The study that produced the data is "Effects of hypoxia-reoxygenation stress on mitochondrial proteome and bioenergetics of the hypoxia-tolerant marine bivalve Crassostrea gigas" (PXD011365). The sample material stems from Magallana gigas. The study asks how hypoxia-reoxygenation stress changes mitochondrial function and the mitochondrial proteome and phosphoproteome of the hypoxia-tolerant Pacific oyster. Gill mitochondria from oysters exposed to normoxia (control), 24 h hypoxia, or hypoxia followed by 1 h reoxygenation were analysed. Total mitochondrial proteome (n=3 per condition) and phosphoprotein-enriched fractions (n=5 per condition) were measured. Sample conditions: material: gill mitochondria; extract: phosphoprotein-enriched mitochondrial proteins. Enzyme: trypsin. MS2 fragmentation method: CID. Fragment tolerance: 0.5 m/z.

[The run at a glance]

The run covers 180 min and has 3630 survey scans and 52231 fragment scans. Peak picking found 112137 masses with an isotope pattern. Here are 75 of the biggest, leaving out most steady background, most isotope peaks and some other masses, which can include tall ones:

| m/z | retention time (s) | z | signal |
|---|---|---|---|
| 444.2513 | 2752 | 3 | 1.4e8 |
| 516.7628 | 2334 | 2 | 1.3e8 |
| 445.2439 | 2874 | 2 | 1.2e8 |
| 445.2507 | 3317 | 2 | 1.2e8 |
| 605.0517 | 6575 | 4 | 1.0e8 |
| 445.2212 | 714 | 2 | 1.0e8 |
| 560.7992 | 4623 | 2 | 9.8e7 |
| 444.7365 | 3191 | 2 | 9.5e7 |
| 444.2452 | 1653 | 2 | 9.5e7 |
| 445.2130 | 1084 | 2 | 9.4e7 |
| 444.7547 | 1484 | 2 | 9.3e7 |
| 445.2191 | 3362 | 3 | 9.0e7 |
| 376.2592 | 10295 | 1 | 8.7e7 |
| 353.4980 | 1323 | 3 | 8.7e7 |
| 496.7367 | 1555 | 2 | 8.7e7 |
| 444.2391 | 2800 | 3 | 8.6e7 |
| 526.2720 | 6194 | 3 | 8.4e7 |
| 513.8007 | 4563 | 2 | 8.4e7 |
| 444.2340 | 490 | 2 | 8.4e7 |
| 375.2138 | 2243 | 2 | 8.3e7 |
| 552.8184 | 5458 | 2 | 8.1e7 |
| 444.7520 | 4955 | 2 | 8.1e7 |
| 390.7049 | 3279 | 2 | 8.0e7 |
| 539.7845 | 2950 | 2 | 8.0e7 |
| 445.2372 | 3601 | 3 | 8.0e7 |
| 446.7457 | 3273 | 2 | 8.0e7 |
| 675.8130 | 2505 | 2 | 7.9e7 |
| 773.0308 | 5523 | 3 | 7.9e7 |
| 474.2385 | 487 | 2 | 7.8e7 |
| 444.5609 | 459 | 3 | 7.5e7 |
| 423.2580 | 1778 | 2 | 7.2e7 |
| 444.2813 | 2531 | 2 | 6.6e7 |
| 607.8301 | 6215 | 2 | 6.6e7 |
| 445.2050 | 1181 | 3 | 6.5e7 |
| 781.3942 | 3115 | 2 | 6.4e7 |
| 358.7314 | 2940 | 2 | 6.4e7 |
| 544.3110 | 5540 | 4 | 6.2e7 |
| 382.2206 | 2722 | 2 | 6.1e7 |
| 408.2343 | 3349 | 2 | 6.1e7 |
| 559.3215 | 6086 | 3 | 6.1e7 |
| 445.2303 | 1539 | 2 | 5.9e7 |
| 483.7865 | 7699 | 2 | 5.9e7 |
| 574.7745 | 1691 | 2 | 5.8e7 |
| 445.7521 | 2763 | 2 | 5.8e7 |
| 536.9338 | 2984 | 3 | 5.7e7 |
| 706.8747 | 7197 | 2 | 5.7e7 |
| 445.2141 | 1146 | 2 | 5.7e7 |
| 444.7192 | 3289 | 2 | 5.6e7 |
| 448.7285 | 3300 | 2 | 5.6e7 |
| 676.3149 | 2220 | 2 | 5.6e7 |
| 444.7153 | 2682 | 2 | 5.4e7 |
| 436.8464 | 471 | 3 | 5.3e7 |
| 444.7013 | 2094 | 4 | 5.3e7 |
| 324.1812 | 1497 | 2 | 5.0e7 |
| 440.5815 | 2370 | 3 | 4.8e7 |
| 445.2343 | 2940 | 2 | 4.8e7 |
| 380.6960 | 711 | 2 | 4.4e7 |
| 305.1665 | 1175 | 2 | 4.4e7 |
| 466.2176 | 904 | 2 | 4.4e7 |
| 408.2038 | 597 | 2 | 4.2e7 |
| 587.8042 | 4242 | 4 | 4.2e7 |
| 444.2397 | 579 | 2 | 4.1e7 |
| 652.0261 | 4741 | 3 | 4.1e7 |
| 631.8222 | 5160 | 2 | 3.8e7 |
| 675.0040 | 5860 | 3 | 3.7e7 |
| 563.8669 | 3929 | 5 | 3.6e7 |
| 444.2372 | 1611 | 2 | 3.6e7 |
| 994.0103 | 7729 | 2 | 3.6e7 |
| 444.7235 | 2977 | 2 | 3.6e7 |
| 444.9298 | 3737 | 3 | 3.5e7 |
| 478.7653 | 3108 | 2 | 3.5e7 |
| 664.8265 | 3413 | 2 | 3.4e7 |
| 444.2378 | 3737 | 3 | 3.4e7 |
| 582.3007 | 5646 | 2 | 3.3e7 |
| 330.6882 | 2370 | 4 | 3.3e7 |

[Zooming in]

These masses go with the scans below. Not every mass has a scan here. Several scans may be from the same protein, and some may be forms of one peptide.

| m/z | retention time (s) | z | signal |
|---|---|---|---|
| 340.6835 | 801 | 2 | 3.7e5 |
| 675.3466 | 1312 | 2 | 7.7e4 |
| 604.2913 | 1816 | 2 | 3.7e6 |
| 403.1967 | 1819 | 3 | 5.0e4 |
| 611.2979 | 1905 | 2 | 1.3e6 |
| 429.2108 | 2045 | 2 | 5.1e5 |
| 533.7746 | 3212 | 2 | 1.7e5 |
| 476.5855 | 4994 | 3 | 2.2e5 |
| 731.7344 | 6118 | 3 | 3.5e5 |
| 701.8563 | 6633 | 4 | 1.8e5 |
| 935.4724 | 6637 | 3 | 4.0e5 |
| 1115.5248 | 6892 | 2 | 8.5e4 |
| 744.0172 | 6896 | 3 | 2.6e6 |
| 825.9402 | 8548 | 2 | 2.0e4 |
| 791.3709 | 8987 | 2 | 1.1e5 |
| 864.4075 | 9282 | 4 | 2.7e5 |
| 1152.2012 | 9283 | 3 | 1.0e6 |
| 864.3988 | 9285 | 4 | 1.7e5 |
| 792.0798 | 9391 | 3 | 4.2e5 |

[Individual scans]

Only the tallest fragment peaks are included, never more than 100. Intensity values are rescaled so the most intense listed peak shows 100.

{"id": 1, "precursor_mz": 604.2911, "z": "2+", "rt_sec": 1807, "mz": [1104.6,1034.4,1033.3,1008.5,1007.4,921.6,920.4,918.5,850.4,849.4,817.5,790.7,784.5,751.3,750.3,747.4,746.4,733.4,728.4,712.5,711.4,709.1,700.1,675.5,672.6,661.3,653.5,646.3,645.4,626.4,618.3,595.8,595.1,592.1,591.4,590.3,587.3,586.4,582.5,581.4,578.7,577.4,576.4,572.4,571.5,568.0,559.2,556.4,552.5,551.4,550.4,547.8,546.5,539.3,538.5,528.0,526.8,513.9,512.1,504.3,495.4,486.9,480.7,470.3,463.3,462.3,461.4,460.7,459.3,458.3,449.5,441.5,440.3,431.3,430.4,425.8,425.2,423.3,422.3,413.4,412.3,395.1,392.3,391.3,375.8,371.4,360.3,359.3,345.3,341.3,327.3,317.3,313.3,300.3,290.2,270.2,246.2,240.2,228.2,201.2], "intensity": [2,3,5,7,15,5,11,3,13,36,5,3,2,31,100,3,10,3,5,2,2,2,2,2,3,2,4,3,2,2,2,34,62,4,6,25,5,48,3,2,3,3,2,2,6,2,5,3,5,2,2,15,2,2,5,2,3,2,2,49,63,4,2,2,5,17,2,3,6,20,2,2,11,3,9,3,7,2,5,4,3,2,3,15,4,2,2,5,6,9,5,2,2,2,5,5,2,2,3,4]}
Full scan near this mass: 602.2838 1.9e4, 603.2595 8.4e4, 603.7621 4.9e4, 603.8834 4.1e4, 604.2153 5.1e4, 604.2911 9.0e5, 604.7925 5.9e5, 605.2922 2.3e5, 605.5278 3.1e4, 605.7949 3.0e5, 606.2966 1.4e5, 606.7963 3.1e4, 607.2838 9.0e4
Proposed sequence: LSSAVC(cam)QATDR
How sure: secure
Source protein: Cytochrome b-c1 complex subunit 2, mitochondrial (A0A8W8MH45, Magallana gigas)
Fragment ions:
ion	m/z
b2	201.2
b3-H2O	270.2
y2	290.2
b4-H2O	341.3
b4	359.3
y3	391.3
y3 isotope	392.3
a5	430.4
b5-H2O	440.3
b5-H2O isotope	441.5
b5	458.3
b5 isotope	459.3
y4	462.3
y4 isotope	463.3
y9-H2O++	495.4
y9++	504.3
y10++	547.8
y5	590.3
y5 isotope	591.4
p-H2O++	595.1
b6	618.3
b7-H2O	728.4
b7	746.4
b7 isotope	747.4
y6	750.3
y6 isotope	751.3
b8	817.5
y7	849.4
y7 isotope	850.4
b9	918.5
y8	920.4
y8 isotope	921.6
y9	1007.4
y9 isotope	1008.5

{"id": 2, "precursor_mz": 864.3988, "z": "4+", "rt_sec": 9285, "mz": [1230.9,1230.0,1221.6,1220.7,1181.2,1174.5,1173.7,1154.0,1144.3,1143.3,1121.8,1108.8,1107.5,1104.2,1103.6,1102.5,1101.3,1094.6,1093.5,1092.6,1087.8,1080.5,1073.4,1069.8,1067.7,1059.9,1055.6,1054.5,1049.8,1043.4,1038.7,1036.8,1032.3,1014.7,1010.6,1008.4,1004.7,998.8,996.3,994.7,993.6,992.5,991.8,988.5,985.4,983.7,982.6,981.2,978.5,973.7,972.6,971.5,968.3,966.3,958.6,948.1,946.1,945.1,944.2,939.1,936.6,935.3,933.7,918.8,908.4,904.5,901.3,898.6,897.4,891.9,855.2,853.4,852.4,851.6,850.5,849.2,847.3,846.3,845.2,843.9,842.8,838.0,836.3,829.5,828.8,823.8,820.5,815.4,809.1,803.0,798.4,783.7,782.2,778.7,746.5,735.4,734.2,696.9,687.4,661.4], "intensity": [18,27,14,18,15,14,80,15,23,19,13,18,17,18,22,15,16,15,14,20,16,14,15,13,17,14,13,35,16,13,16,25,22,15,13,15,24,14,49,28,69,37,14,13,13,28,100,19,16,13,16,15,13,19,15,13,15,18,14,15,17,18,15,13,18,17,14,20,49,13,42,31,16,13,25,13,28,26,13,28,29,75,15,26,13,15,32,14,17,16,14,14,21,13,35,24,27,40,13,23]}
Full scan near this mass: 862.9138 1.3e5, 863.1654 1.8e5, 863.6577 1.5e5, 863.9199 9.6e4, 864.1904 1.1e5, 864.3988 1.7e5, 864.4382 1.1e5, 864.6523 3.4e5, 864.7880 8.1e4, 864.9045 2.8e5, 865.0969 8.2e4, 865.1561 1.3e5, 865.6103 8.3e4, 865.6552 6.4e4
Proposed sequence: TSFDYSGSEYAIAVPEREEVDIVDMEDIFK
How sure: probable
Source protein: Cytochrome b-c1 complex subunit 2, mitochondrial (A0A8W8MH45, Magallana gigas)
Fragment ions:
ion	m/z
y7	897.4
y7 isotope	898.6
y16++	982.6
y8	996.3
y18++	1067.7
b21++	1173.7

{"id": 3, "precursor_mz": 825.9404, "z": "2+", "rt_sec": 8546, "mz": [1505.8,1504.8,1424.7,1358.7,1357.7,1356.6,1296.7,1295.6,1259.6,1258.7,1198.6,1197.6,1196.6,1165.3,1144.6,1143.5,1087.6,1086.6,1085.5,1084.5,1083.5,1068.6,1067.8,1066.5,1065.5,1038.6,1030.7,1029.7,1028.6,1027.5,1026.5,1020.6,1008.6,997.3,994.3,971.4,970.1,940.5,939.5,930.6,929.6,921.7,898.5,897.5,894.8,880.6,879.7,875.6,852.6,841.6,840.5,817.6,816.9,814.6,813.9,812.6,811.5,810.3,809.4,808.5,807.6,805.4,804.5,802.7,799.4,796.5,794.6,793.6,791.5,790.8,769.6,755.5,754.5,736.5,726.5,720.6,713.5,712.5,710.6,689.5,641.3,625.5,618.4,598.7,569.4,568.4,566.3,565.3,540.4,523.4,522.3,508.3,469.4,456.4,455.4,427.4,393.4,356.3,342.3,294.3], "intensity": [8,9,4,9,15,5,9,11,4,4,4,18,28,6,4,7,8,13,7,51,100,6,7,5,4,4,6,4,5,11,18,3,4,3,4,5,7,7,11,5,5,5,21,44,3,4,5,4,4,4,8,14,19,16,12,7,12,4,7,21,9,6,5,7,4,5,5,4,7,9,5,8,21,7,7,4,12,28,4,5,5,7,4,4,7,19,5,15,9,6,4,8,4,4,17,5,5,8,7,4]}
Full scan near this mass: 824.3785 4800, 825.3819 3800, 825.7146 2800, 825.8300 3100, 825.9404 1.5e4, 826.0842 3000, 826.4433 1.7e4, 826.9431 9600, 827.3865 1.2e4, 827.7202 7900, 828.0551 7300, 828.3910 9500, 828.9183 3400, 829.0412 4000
Proposed sequence: LLEVLGEGQFGDVFK
How sure: secure
Source protein: non-specific protein-tyrosine kinase (CGI_10019934, K1PKI5, Magallana gigas)
Fragment ions:
ion	m/z
y2	294.3
b3	356.3
a4	427.4
b4	455.4
b4 isotope	456.4
y4	508.3
a5	540.4
y5	565.3
y5 isotope	566.3
b5	568.4
b5 isotope	569.4
b6	625.5
y6	712.5
y6 isotope	713.5
b7-H2O	736.5
b7	754.5
b7 isotope	755.5
b8	811.5
b8 isotope	812.6
p-H2O++	816.9
y7	840.5
y7 isotope	841.6
y8	897.5
y8 isotope	898.5
b9	939.5
b9 isotope	940.5
y9-H2O	1008.6
y9	1026.5
y9 isotope	1027.5
y10-H2O	1065.5
y10-NH3	1066.5
y10	1083.5
y10 isotope	1084.5
b10	1086.6
b10 isotope	1087.6
b11	1143.5
b11 isotope	1144.6
y11	1196.6
y11 isotope	1197.6
b12	1258.7
b12 isotope	1259.6
y12	1295.6
y12 isotope	1296.7
b13	1357.7
b13 isotope	1358.7
y13	1424.7
b14	1504.8
b14 isotope	1505.8

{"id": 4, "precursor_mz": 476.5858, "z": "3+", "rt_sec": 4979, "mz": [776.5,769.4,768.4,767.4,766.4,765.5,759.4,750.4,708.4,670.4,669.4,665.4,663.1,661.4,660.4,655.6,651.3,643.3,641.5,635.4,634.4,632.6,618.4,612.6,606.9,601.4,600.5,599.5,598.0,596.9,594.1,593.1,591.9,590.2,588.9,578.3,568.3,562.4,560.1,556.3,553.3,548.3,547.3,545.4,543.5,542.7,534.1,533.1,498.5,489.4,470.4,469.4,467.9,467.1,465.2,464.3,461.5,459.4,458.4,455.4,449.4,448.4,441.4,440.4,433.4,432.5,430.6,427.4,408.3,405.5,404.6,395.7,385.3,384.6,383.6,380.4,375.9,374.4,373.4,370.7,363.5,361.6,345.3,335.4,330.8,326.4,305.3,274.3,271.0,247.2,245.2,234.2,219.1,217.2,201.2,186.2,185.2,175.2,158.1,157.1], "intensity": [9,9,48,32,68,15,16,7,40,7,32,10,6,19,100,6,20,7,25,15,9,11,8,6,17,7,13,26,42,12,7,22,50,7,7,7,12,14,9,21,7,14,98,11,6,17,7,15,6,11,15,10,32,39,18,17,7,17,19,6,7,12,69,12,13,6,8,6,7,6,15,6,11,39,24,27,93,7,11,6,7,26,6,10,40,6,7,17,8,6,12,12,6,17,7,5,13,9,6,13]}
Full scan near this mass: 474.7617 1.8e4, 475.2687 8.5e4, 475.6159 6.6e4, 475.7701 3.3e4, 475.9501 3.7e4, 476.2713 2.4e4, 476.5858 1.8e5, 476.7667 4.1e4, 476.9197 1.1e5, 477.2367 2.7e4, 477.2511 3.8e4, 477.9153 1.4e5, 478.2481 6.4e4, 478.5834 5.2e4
Proposed sequence: HWPFTVINQASK
How sure: secure
Source protein: 71kDa heat shock connate protein (hsp70, Q9XZJ2, Magallana gigas)
Fragment ions:
ion	m/z
y2-NH3 or y4++	217.2
y2	234.2
y3	305.3
y6++	330.8
b5++	335.4
b6-H2O++	375.9
y7++	380.4
b6++	384.6
y4	433.4
b7++	441.4
b8++	498.5
y5	547.3
y5 isotope	548.3
b9++	562.4
b4	568.3
b10++	598.0
b11++	641.5
b5-H2O	651.3
y6	660.4
y6 isotope	661.4
b5	669.4
b5 isotope	670.4
y7	759.4
b6	768.4
b6 isotope	769.4

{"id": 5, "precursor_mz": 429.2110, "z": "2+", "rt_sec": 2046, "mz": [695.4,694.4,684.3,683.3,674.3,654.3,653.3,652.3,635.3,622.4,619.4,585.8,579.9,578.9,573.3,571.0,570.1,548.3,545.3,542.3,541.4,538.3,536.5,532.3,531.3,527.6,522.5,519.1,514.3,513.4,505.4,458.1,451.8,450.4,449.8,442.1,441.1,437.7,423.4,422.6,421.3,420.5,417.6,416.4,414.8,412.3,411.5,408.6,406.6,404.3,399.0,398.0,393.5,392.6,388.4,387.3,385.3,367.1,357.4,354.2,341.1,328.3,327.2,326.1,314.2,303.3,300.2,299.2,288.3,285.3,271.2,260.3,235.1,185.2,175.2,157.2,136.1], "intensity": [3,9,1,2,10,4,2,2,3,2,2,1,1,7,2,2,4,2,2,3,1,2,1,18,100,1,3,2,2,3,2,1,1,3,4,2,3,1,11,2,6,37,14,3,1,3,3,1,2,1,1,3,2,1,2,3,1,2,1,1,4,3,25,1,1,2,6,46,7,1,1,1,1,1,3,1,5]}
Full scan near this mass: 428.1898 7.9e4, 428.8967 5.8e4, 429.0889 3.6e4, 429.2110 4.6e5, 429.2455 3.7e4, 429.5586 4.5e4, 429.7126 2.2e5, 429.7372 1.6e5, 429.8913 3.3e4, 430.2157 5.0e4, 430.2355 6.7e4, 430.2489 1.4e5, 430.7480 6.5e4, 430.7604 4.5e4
Proposed sequence: YYGGELR
How sure: secure
Source protein: Cytochrome b-c1 complex subunit 2, mitochondrial (A0A8W8MH45, Magallana gigas)
Fragment ions:
ion	m/z
y1	175.2
y2	288.3
a2	299.2
b2	327.2
y3	417.6
p-H2O++	420.5
b4-H2O	423.4
b4	441.1
y5-H2O	513.4
y5	531.3
y5 isotope	532.3
b5	570.1
b5 isotope	571.0
y6	694.4
y6 isotope	695.4

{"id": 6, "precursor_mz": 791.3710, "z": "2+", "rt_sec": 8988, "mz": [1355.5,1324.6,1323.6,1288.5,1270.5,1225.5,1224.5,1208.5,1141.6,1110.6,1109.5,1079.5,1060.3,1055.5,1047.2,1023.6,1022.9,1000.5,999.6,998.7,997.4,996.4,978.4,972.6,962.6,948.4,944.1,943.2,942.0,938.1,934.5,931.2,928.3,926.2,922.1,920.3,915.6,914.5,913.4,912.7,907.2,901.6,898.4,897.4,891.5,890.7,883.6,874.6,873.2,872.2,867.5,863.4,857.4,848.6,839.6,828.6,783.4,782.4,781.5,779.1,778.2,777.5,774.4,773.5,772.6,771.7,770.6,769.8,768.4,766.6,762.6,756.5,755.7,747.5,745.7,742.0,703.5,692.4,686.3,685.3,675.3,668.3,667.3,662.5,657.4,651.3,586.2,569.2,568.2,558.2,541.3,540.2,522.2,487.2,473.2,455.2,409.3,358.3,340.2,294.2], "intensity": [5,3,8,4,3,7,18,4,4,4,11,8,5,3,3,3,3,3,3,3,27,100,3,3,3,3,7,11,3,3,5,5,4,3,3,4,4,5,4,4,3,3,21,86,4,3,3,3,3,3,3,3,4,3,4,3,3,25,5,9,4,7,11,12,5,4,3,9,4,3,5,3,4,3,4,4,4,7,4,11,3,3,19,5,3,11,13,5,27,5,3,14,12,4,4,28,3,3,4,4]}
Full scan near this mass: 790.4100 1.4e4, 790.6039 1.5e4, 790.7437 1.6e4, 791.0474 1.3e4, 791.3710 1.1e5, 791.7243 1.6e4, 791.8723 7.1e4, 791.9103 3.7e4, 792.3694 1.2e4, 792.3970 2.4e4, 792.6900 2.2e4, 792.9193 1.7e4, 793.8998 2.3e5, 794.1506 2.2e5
Proposed sequence: EEVDIVDMEDIFK
How sure: secure
Source protein: Cytochrome b-c1 complex subunit 2, mitochondrial (A0A8W8MH45, Magallana gigas)
Fragment ions:
ion	m/z
y2	294.2
b3-H2O	340.2
b4-H2O	455.2
b4	473.2
y4	522.2
a5	558.2
b5-H2O	568.2
b5	586.2
y5	651.3
a6	657.4
b6-H2O	667.3
b6-H2O isotope	668.3
b6	685.3
b6 isotope	686.3
y7	897.4
y7 isotope	898.4
b8-H2O	913.4
y8-H2O	978.4
y8	996.4
y8 isotope	997.4
b9	1060.3
y9	1109.5
y9 isotope	1110.6
y10	1224.5
y10 isotope	1225.5
b11-H2O	1270.5
b11	1288.5
y11	1323.6
y11 isotope	1324.6

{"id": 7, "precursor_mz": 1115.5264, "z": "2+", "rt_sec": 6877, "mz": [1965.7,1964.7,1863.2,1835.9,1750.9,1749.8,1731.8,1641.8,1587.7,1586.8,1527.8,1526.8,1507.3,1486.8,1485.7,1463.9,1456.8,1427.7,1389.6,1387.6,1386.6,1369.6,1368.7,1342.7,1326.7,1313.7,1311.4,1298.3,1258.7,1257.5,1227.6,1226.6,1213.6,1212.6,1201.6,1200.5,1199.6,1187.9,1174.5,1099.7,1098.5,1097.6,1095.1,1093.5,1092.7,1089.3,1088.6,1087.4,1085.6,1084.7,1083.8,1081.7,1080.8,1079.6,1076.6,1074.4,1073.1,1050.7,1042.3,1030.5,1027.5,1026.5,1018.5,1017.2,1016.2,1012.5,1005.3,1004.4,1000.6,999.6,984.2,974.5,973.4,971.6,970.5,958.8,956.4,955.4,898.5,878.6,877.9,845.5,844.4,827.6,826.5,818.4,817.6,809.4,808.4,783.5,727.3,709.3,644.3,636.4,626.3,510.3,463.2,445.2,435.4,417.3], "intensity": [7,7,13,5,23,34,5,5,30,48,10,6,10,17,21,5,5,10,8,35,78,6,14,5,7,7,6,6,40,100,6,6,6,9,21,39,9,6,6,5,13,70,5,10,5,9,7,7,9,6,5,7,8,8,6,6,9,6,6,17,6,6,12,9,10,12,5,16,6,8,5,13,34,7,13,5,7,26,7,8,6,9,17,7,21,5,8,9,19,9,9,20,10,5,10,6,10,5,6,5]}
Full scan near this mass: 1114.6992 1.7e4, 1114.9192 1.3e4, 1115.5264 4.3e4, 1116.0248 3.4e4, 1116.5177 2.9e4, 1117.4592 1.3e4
Proposed sequence: EHTIYTVEGPVYEMADFTK
How sure: secure
Source protein: Cytochrome b-c1 complex subunit 2, mitochondrial (A0A8W8MH45, Magallana gigas)
Fragment ions:
ion	m/z
b4-H2O	463.2
y4	510.3
b5-H2O	626.3
b5	644.3
b6-H2O	727.3
b7-H2O	826.5
b7-H2O isotope	827.6
b7	844.4
b7 isotope	845.5
b8-H2O	955.4
b8	973.4
b8 isotope	974.5
y8	1004.4
y8 isotope	1005.3
b9-H2O	1012.5
b9	1030.5
y10	1200.5
y10 isotope	1201.6
b11	1226.6
y11	1257.5
y11 isotope	1258.7
y12-H2O	1368.7
y12	1386.6
y12 isotope	1387.6
b12	1389.6
y13	1485.7
y13 isotope	1486.8
y14	1586.8
y14 isotope	1587.7
y15-H2O	1731.8
y15	1749.8
y15 isotope	1750.9
b16	1835.9

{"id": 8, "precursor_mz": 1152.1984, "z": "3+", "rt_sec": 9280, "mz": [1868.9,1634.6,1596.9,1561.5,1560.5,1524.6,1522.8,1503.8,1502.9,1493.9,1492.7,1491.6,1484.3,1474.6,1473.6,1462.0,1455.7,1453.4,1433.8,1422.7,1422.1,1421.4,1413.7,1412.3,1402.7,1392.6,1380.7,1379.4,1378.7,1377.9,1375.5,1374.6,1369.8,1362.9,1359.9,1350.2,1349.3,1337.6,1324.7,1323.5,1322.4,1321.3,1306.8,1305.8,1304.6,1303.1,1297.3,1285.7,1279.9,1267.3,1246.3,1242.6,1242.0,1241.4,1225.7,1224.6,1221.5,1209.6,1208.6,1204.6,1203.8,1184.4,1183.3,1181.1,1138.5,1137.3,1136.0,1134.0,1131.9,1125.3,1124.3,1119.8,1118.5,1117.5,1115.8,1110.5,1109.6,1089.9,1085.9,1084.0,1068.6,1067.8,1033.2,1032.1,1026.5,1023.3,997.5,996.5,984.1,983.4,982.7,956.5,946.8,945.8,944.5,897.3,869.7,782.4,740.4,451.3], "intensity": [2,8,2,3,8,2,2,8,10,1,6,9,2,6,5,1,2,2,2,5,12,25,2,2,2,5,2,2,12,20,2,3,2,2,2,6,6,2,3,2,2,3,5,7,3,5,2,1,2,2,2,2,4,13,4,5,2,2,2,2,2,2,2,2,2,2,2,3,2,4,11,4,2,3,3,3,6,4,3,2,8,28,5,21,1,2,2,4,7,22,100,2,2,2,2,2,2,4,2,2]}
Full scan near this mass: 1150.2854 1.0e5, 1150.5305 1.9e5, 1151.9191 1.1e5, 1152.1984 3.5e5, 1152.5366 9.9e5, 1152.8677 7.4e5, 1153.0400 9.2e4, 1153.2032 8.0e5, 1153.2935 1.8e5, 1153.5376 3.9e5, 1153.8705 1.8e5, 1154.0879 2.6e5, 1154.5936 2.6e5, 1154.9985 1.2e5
The same neutral mass as scan 2, at another charge and at about the same time. Shared peaks include scan 2's y7, y8, y16++ and y18++.
Proposed sequence: TSFDYSGSEYAIAVPEREEVDIVDMEDIFK
How sure: secure
Source protein: Cytochrome b-c1 complex subunit 2, mitochondrial (A0A8W8MH45, Magallana gigas)
Fragment ions:
ion	m/z
b4	451.3
y6	782.4
y7	897.3
y16++	982.7
y8	996.5
y8 isotope	997.5
y17++	1032.1
y18++	1067.8
y9	1109.6
y9 isotope	1110.5
y19++	1124.3
b10	1137.3
y10	1224.6
y10 isotope	1225.7
y21++	1241.4
y11	1323.5
y23++	1349.3
b13-H2O	1374.6
b13-H2O isotope	1375.5
y24++	1377.9
b13	1392.6
y25++	1421.4
b14-H2O	1473.6
b14	1491.6
b14 isotope	1492.7
y26++	1502.9
y27++	1560.5

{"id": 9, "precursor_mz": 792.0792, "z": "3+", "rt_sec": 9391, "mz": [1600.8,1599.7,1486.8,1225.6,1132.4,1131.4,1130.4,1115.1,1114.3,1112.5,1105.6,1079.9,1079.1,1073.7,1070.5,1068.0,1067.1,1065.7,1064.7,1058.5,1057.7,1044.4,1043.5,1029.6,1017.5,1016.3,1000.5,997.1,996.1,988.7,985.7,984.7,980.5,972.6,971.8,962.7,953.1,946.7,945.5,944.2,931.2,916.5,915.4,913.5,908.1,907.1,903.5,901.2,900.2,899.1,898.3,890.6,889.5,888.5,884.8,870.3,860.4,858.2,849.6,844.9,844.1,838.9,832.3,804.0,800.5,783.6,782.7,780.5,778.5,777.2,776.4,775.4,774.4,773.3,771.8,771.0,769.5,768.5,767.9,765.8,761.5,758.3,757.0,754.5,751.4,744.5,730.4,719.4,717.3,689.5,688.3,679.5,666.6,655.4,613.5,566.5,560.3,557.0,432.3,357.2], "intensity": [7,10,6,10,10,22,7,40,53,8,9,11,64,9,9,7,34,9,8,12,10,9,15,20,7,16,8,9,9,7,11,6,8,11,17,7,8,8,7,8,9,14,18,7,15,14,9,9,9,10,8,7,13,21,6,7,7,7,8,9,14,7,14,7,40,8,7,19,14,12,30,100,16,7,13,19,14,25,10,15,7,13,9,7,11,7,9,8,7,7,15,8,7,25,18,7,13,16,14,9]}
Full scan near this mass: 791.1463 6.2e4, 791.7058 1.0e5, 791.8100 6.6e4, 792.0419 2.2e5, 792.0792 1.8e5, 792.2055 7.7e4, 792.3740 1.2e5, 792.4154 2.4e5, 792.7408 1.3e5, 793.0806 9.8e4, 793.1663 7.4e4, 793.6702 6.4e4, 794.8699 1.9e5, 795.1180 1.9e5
Proposed sequence: (cam)-ALDLNALFQSIDQISQQDVAK
How sure: uncertain
Lower-ranked matches: ALD(cam)LNALFQSIDQISQQDVAK (outside chance)
These differ only in where the modification sits.
Source protein: Cytochrome b-c1 complex subunit 2, mitochondrial (A0A8W8MH45, Magallana gigas), if the peptide is right
Fragment ions for the first candidate:
ion	m/z
b3	357.2
y4	432.3
y5	560.3
b11-H2O++	613.5
b6	655.4
y12++	666.6
y6	688.3
y6 isotope	689.5
y13++	730.4
b7-NH3	751.4
y7-NH3	758.3
b7	768.5
b7 isotope	769.5
y7	775.4
y7 isotope	776.4
b14++	800.5
y14++	804.0
b15++	844.1
y15++	860.4
y8	888.5
y8 isotope	889.5
b16-H2O++	899.1
b16++	908.1
b8	915.4
b8 isotope	916.5
y17++	953.1
b18++	1029.6
b9	1043.5
b9 isotope	1044.4
y19++	1067.1
b19++	1079.1
b20-H2O++	1105.6
b10-H2O	1112.5
b20++	1114.3
b10	1130.4
y10	1131.4
y10 isotope	1132.4
b11-H2O	1225.6
b13	1486.8

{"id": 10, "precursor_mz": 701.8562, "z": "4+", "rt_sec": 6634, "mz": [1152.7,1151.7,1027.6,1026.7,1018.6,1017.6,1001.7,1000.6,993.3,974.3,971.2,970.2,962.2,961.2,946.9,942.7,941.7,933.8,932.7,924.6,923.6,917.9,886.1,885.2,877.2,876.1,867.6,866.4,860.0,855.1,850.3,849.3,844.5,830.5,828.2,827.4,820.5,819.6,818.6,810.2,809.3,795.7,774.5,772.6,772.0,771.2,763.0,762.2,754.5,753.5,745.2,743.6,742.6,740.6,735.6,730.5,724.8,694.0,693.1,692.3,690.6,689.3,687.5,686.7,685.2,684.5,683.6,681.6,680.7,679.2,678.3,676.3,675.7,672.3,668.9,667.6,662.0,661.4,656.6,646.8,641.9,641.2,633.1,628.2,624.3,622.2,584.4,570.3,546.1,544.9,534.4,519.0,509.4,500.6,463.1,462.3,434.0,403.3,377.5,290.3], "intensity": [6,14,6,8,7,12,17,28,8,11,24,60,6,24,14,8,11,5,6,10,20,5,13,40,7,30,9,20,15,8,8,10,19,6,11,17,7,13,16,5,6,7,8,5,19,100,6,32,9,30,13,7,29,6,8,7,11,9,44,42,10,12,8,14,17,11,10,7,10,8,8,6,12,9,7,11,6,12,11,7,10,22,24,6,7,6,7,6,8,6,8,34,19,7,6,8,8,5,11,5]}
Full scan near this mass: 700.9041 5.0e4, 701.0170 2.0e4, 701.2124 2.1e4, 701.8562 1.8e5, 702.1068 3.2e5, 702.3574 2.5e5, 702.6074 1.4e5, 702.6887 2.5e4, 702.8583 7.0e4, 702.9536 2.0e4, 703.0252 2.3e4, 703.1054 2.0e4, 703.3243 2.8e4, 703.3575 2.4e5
Proposed sequence: (ac)-SKPAQQAIGIDLGTTYSC(cam)VGVFQHGK
How sure: probable
Source protein: 71kDa heat shock connate protein (hsp70, Q9XZJ2, Magallana gigas)
Fragment ions:
ion	m/z
b10++	519.0
b12++	633.1
b13++	661.4
y12++	692.3
y13++	742.6
b7	753.5
b7 isotope	754.5
b15++ or y14-H2O++	762.2
y14++	771.2
y15++	827.4
b8	866.4
b8 isotope	867.6
y16-H2O++	876.1
y16++	885.2
b9	923.6
b9 isotope	924.6
y17++	941.7
y18++	970.2
y19++	1026.7
b11	1151.7
b11 isotope	1152.7

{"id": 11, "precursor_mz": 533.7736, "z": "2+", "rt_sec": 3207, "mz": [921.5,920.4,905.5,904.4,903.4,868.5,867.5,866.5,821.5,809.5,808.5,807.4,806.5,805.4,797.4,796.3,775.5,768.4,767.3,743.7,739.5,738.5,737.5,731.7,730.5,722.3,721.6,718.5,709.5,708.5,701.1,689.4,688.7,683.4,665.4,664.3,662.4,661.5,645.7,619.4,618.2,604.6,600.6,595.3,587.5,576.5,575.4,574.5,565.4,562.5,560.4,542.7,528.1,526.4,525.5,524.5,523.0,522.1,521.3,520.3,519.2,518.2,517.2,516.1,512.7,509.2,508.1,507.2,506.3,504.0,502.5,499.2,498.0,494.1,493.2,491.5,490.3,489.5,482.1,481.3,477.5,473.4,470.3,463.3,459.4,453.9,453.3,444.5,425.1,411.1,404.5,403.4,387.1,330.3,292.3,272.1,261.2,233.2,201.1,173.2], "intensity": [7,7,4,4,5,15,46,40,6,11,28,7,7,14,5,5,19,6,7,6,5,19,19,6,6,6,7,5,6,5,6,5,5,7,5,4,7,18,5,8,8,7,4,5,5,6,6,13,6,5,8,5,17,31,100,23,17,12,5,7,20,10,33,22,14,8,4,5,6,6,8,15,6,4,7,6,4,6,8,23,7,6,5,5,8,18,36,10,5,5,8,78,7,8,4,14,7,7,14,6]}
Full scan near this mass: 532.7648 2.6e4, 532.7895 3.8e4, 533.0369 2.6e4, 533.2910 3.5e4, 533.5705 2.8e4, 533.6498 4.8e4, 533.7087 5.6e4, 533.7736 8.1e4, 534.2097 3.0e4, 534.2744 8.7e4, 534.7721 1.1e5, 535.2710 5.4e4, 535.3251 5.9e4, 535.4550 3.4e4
Proposed sequence: AEEYTNLVK
How sure: secure
Source protein: non-specific protein-tyrosine kinase (CGI_10019934, K1PKI5, Magallana gigas)
Fragment ions:
ion	m/z
a2	173.2
b2	201.1
b3	330.3
y4	473.4
b4	493.2
y5	574.5
y5 isotope	575.4
y6	737.5
b7	821.5
y7	866.5
b8-NH3	903.4
b8	920.4

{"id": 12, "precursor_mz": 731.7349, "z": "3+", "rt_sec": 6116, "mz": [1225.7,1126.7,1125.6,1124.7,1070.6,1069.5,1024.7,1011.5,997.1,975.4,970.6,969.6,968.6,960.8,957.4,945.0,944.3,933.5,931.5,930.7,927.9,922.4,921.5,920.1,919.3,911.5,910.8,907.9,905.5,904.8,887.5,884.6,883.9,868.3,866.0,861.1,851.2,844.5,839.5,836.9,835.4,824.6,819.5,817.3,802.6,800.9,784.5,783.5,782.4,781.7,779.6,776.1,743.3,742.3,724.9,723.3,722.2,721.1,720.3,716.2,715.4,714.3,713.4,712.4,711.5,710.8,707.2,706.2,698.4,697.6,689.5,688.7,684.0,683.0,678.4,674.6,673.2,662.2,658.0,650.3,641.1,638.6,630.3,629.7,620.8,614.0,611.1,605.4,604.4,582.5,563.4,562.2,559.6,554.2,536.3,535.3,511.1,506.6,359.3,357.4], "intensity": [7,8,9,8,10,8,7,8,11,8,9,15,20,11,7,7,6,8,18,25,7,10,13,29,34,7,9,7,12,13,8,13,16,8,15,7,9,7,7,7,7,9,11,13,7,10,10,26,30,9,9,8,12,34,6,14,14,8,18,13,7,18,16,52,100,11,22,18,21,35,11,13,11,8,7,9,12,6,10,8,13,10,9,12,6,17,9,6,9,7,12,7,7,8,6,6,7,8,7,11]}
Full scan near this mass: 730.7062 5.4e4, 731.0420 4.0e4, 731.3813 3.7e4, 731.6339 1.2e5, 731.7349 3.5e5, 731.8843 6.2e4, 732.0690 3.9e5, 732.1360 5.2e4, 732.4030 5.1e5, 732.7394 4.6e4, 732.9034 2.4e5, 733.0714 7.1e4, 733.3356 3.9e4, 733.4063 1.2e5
Proposed sequence: SGAENTKPILITWAPDAAPIK
How sure: secure
Source protein: Dynein heavy chain 10, axonemal (CGI_10024887, K1R5R4, Magallana gigas)
Fragment ions:
ion	m/z
y3	357.4
b10++	506.6
y10++	535.3
b13-H2O++	697.6
y7	711.5
y7 isotope	712.4
b14++	742.3
y8	782.4
b18++	919.3
y9	968.6
y9 isotope	969.6
b10	1011.5
y10	1069.5
b11	1124.7
b12	1225.7

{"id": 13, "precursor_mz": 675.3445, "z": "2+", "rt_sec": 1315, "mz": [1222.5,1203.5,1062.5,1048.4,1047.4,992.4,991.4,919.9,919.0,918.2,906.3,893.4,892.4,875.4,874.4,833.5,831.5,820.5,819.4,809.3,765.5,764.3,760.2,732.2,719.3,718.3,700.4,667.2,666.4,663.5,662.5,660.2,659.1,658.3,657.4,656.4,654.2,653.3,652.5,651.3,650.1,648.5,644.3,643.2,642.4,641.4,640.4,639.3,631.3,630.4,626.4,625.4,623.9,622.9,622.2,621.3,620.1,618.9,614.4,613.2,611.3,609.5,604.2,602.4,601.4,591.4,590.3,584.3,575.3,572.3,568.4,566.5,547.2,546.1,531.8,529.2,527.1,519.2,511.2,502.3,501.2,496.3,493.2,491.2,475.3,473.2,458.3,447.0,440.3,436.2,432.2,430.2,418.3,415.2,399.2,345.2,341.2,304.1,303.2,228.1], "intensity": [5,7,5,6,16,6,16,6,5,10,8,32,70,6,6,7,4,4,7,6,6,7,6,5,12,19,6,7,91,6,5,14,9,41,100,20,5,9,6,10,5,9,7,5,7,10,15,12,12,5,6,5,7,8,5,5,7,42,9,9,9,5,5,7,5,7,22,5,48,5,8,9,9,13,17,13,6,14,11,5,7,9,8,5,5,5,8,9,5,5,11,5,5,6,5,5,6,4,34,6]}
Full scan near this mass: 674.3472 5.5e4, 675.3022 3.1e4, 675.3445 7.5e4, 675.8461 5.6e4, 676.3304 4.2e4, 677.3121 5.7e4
Compared with scan 1, the neutral mass is about 142.11 Da heavier. Shared peaks include that scan's b5. Moved by the same mass, divided by the ion's charge: scan 1's b6 to 760.2 (b7 here), y6 to 892.4 (y7 here), y7 to 991.4 (y8 here), y8 to 1062.5 (y9 here), y9++ to 575.3 (y10++ here).
Proposed sequence: LSSAVC(pam)QATDRK
How sure: probable
Source protein: Cytochrome b-c1 complex subunit 2, mitochondrial (A0A8W8MH45, Magallana gigas)
Fragment ions:
ion	m/z
y2	303.2
b4-H2O	341.2
y3	418.3
a5	430.2
y7++	447.0
b5	458.3
y8++	496.3
y4-H2O	501.2
y4	519.2
y9++	531.8
y5-H2O	572.3
y10++	575.3
y5	590.3
y5 isotope	591.4
y11++	618.9
p-H2O++	666.4
y6-H2O	700.4
y6	718.3
b7	760.2
b8	831.5
y7-H2O	874.4
y7-NH3	875.4
y7	892.4
y7 isotope	893.4
y8	991.4
y8 isotope	992.4
b10	1047.4
b10 isotope	1048.4
y9	1062.5
b11	1203.5

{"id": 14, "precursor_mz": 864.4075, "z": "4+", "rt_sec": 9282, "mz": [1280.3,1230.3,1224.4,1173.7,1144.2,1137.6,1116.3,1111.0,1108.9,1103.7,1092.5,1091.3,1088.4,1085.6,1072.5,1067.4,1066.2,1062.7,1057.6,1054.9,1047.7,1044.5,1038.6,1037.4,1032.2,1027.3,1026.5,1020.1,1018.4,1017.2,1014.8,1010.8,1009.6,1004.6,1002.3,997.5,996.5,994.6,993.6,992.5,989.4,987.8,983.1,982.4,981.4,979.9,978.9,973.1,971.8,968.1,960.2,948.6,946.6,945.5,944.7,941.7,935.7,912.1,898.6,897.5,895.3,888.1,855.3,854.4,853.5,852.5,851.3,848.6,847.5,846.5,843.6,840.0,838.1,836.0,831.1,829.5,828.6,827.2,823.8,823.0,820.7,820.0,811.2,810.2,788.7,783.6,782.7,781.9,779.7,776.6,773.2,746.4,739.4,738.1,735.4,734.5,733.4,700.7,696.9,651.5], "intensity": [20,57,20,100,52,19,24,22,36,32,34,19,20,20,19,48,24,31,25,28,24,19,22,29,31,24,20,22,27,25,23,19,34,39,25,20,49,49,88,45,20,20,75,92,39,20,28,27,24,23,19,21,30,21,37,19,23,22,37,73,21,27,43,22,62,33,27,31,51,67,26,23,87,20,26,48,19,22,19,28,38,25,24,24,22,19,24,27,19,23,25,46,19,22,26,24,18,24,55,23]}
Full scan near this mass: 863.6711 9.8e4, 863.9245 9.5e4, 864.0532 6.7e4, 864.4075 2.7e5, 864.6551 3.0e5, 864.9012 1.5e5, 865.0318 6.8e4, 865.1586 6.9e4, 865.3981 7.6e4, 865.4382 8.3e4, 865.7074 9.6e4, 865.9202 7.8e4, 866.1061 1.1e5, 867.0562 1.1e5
The same neutral mass as scan 8, in a different charge state and at about the same time. Shared peaks include that scan's y7, y8, y10, y16++, y17++ and y18++.
Proposed sequence: TSFDYSGSEYAIAVPEREEVDIVDMEDIFK
How sure: probable
Source protein: Cytochrome b-c1 complex subunit 2, mitochondrial (A0A8W8MH45, Magallana gigas)
Fragment ions:
ion	m/z
y5	651.5
y7	897.5
y7 isotope	898.6
y16++	982.4
y8	996.5
y8 isotope	997.5
b18++ or y26+++	1002.3
y17++	1032.2
y18++	1067.4
b20++	1116.3
b21++	1173.7
y10	1224.4
b22++	1230.3

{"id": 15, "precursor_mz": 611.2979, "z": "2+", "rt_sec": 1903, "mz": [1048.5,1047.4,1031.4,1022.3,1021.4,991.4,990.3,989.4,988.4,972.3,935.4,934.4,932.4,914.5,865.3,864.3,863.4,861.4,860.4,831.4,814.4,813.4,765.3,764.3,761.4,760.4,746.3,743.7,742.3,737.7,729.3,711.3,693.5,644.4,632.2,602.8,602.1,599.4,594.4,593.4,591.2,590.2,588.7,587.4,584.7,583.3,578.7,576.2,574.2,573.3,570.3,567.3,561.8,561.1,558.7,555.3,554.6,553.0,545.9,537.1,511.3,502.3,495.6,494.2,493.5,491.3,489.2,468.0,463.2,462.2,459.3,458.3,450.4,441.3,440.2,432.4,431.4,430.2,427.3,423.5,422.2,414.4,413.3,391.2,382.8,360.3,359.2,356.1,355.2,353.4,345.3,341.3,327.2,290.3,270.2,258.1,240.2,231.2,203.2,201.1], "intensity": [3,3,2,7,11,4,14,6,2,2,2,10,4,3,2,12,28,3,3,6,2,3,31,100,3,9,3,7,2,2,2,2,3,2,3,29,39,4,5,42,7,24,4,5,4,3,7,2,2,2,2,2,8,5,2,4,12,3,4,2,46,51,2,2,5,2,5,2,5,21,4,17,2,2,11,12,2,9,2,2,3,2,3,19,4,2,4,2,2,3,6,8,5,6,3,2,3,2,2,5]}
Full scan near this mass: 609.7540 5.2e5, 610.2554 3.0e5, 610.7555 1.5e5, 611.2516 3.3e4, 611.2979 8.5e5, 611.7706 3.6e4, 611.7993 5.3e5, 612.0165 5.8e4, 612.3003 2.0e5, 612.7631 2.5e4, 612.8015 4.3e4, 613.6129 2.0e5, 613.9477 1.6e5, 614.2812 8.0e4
Against scan 1, the neutral mass is about 14.01 Da heavier. Recurring here: scan 1's b2, b4, b5, y2, y3, y4 and y5. Shifted by that mass: that scan's b7 to 760.4, b8 to 831.4, b9 to 932.4, y6 to 764.3, y7 to 863.4.
Proposed sequence: LSSAVC(pam)QATDR
How sure: probable
Source protein: Cytochrome b-c1 complex subunit 2, mitochondrial (A0A8W8MH45, Magallana gigas)
Fragment ions:
ion	m/z
b2	201.1
b3-H2O	270.2
y2	290.3
b4-H2O	341.3
b4	359.2
y3	391.2
a5	430.2
y7++	432.4
b5-H2O	440.2
b5-H2O isotope	441.3
b5	458.3
b5 isotope	459.3
y4	462.2
y4 isotope	463.2
y9-H2O++	502.3
y9++	511.3
y10++	554.6
y5-NH3	573.3
y5	590.2
y5 isotope	591.2
p-H2O++	602.1
y6-H2O	746.3
b7	760.4
b7 isotope	761.4
y6	764.3
y6 isotope	765.3
b8-H2O	813.4
b8	831.4
y7	863.4
y7 isotope	864.3
b9	932.4
y8	934.4
y8 isotope	935.4
y9	1021.4
y9 isotope	1022.3
b10	1047.4

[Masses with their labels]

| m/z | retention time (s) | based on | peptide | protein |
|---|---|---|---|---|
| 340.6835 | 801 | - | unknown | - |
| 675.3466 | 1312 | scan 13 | LSSAVC(pam)QATDRK | Cytochrome b-c1 complex subunit 2, mitochondrial (A0A8W8MH45) |
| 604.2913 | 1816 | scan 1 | LSSAVC(cam)QATDR | Cytochrome b-c1 complex subunit 2, mitochondrial (A0A8W8MH45) |
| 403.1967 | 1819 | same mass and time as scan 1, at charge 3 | LSSAVC(cam)QATDR | Cytochrome b-c1 complex subunit 2, mitochondrial (A0A8W8MH45) |
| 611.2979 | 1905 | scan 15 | LSSAVC(pam)QATDR | Cytochrome b-c1 complex subunit 2, mitochondrial (A0A8W8MH45) |
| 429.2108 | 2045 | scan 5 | YYGGELR | Cytochrome b-c1 complex subunit 2, mitochondrial (A0A8W8MH45) |
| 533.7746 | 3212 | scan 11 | AEEYTNLVK | non-specific protein-tyrosine kinase (K1PKI5) |
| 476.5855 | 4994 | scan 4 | HWPFTVINQASK | hsp70 |
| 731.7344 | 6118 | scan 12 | SGAENTKPILITWAPDAAPIK | Dynein heavy chain 10, axonemal (K1R5R4) |
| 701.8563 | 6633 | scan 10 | (ac)-SKPAQQAIGIDLGTTYSC(cam)VGVFQHGK | hsp70 |
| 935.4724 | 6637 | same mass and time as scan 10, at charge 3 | (ac)-SKPAQQAIGIDLGTTYSC(cam)VGVFQHGK | hsp70 |
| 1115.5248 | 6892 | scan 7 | EHTIYTVEGPVYEMADFTK | Cytochrome b-c1 complex subunit 2, mitochondrial (A0A8W8MH45) |
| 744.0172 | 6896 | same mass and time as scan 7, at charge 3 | EHTIYTVEGPVYEMADFTK | Cytochrome b-c1 complex subunit 2, mitochondrial (A0A8W8MH45) |
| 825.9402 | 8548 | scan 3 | LLEVLGEGQFGDVFK | non-specific protein-tyrosine kinase (K1PKI5) |
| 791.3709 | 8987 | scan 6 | EEVDIVDMEDIFK | Cytochrome b-c1 complex subunit 2, mitochondrial (A0A8W8MH45) |
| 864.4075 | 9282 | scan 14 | TSFDYSGSEYAIAVPEREEVDIVDMEDIFK | Cytochrome b-c1 complex subunit 2, mitochondrial (A0A8W8MH45) |
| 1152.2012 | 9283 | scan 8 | TSFDYSGSEYAIAVPEREEVDIVDMEDIFK | Cytochrome b-c1 complex subunit 2, mitochondrial (A0A8W8MH45) |
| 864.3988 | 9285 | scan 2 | TSFDYSGSEYAIAVPEREEVDIVDMEDIFK | Cytochrome b-c1 complex subunit 2, mitochondrial (A0A8W8MH45) |
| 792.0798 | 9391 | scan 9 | (cam)-ALDLNALFQSIDQISQQDVAK (uncertain) | Cytochrome b-c1 complex subunit 2, mitochondrial (A0A8W8MH45), if the peptide is right |

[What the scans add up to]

- Scans 1, 2, 5, 6, 7, 8, 13, 14 and 15: 6 peptides of Cytochrome b-c1 complex subunit 2, mitochondrial (A0A8W8MH45, Magallana gigas). These scans cover residues 112-130, 253-282, 290-296 and 348-359 of its 484 residues. Scan 9 may belong here too.
- Scans 3 and 11: 2 peptides of non-specific protein-tyrosine kinase (CGI_10019934, K1PKI5, Magallana gigas). These scans cover residues 563-577 and 1170-1178 of its 1275 residues.
- Scans 4 and 10: 2 peptides of 71kDa heat shock connate protein (hsp70, Q9XZJ2, Magallana gigas). These scans cover residues 2-27 and 91-102 of its 659 residues.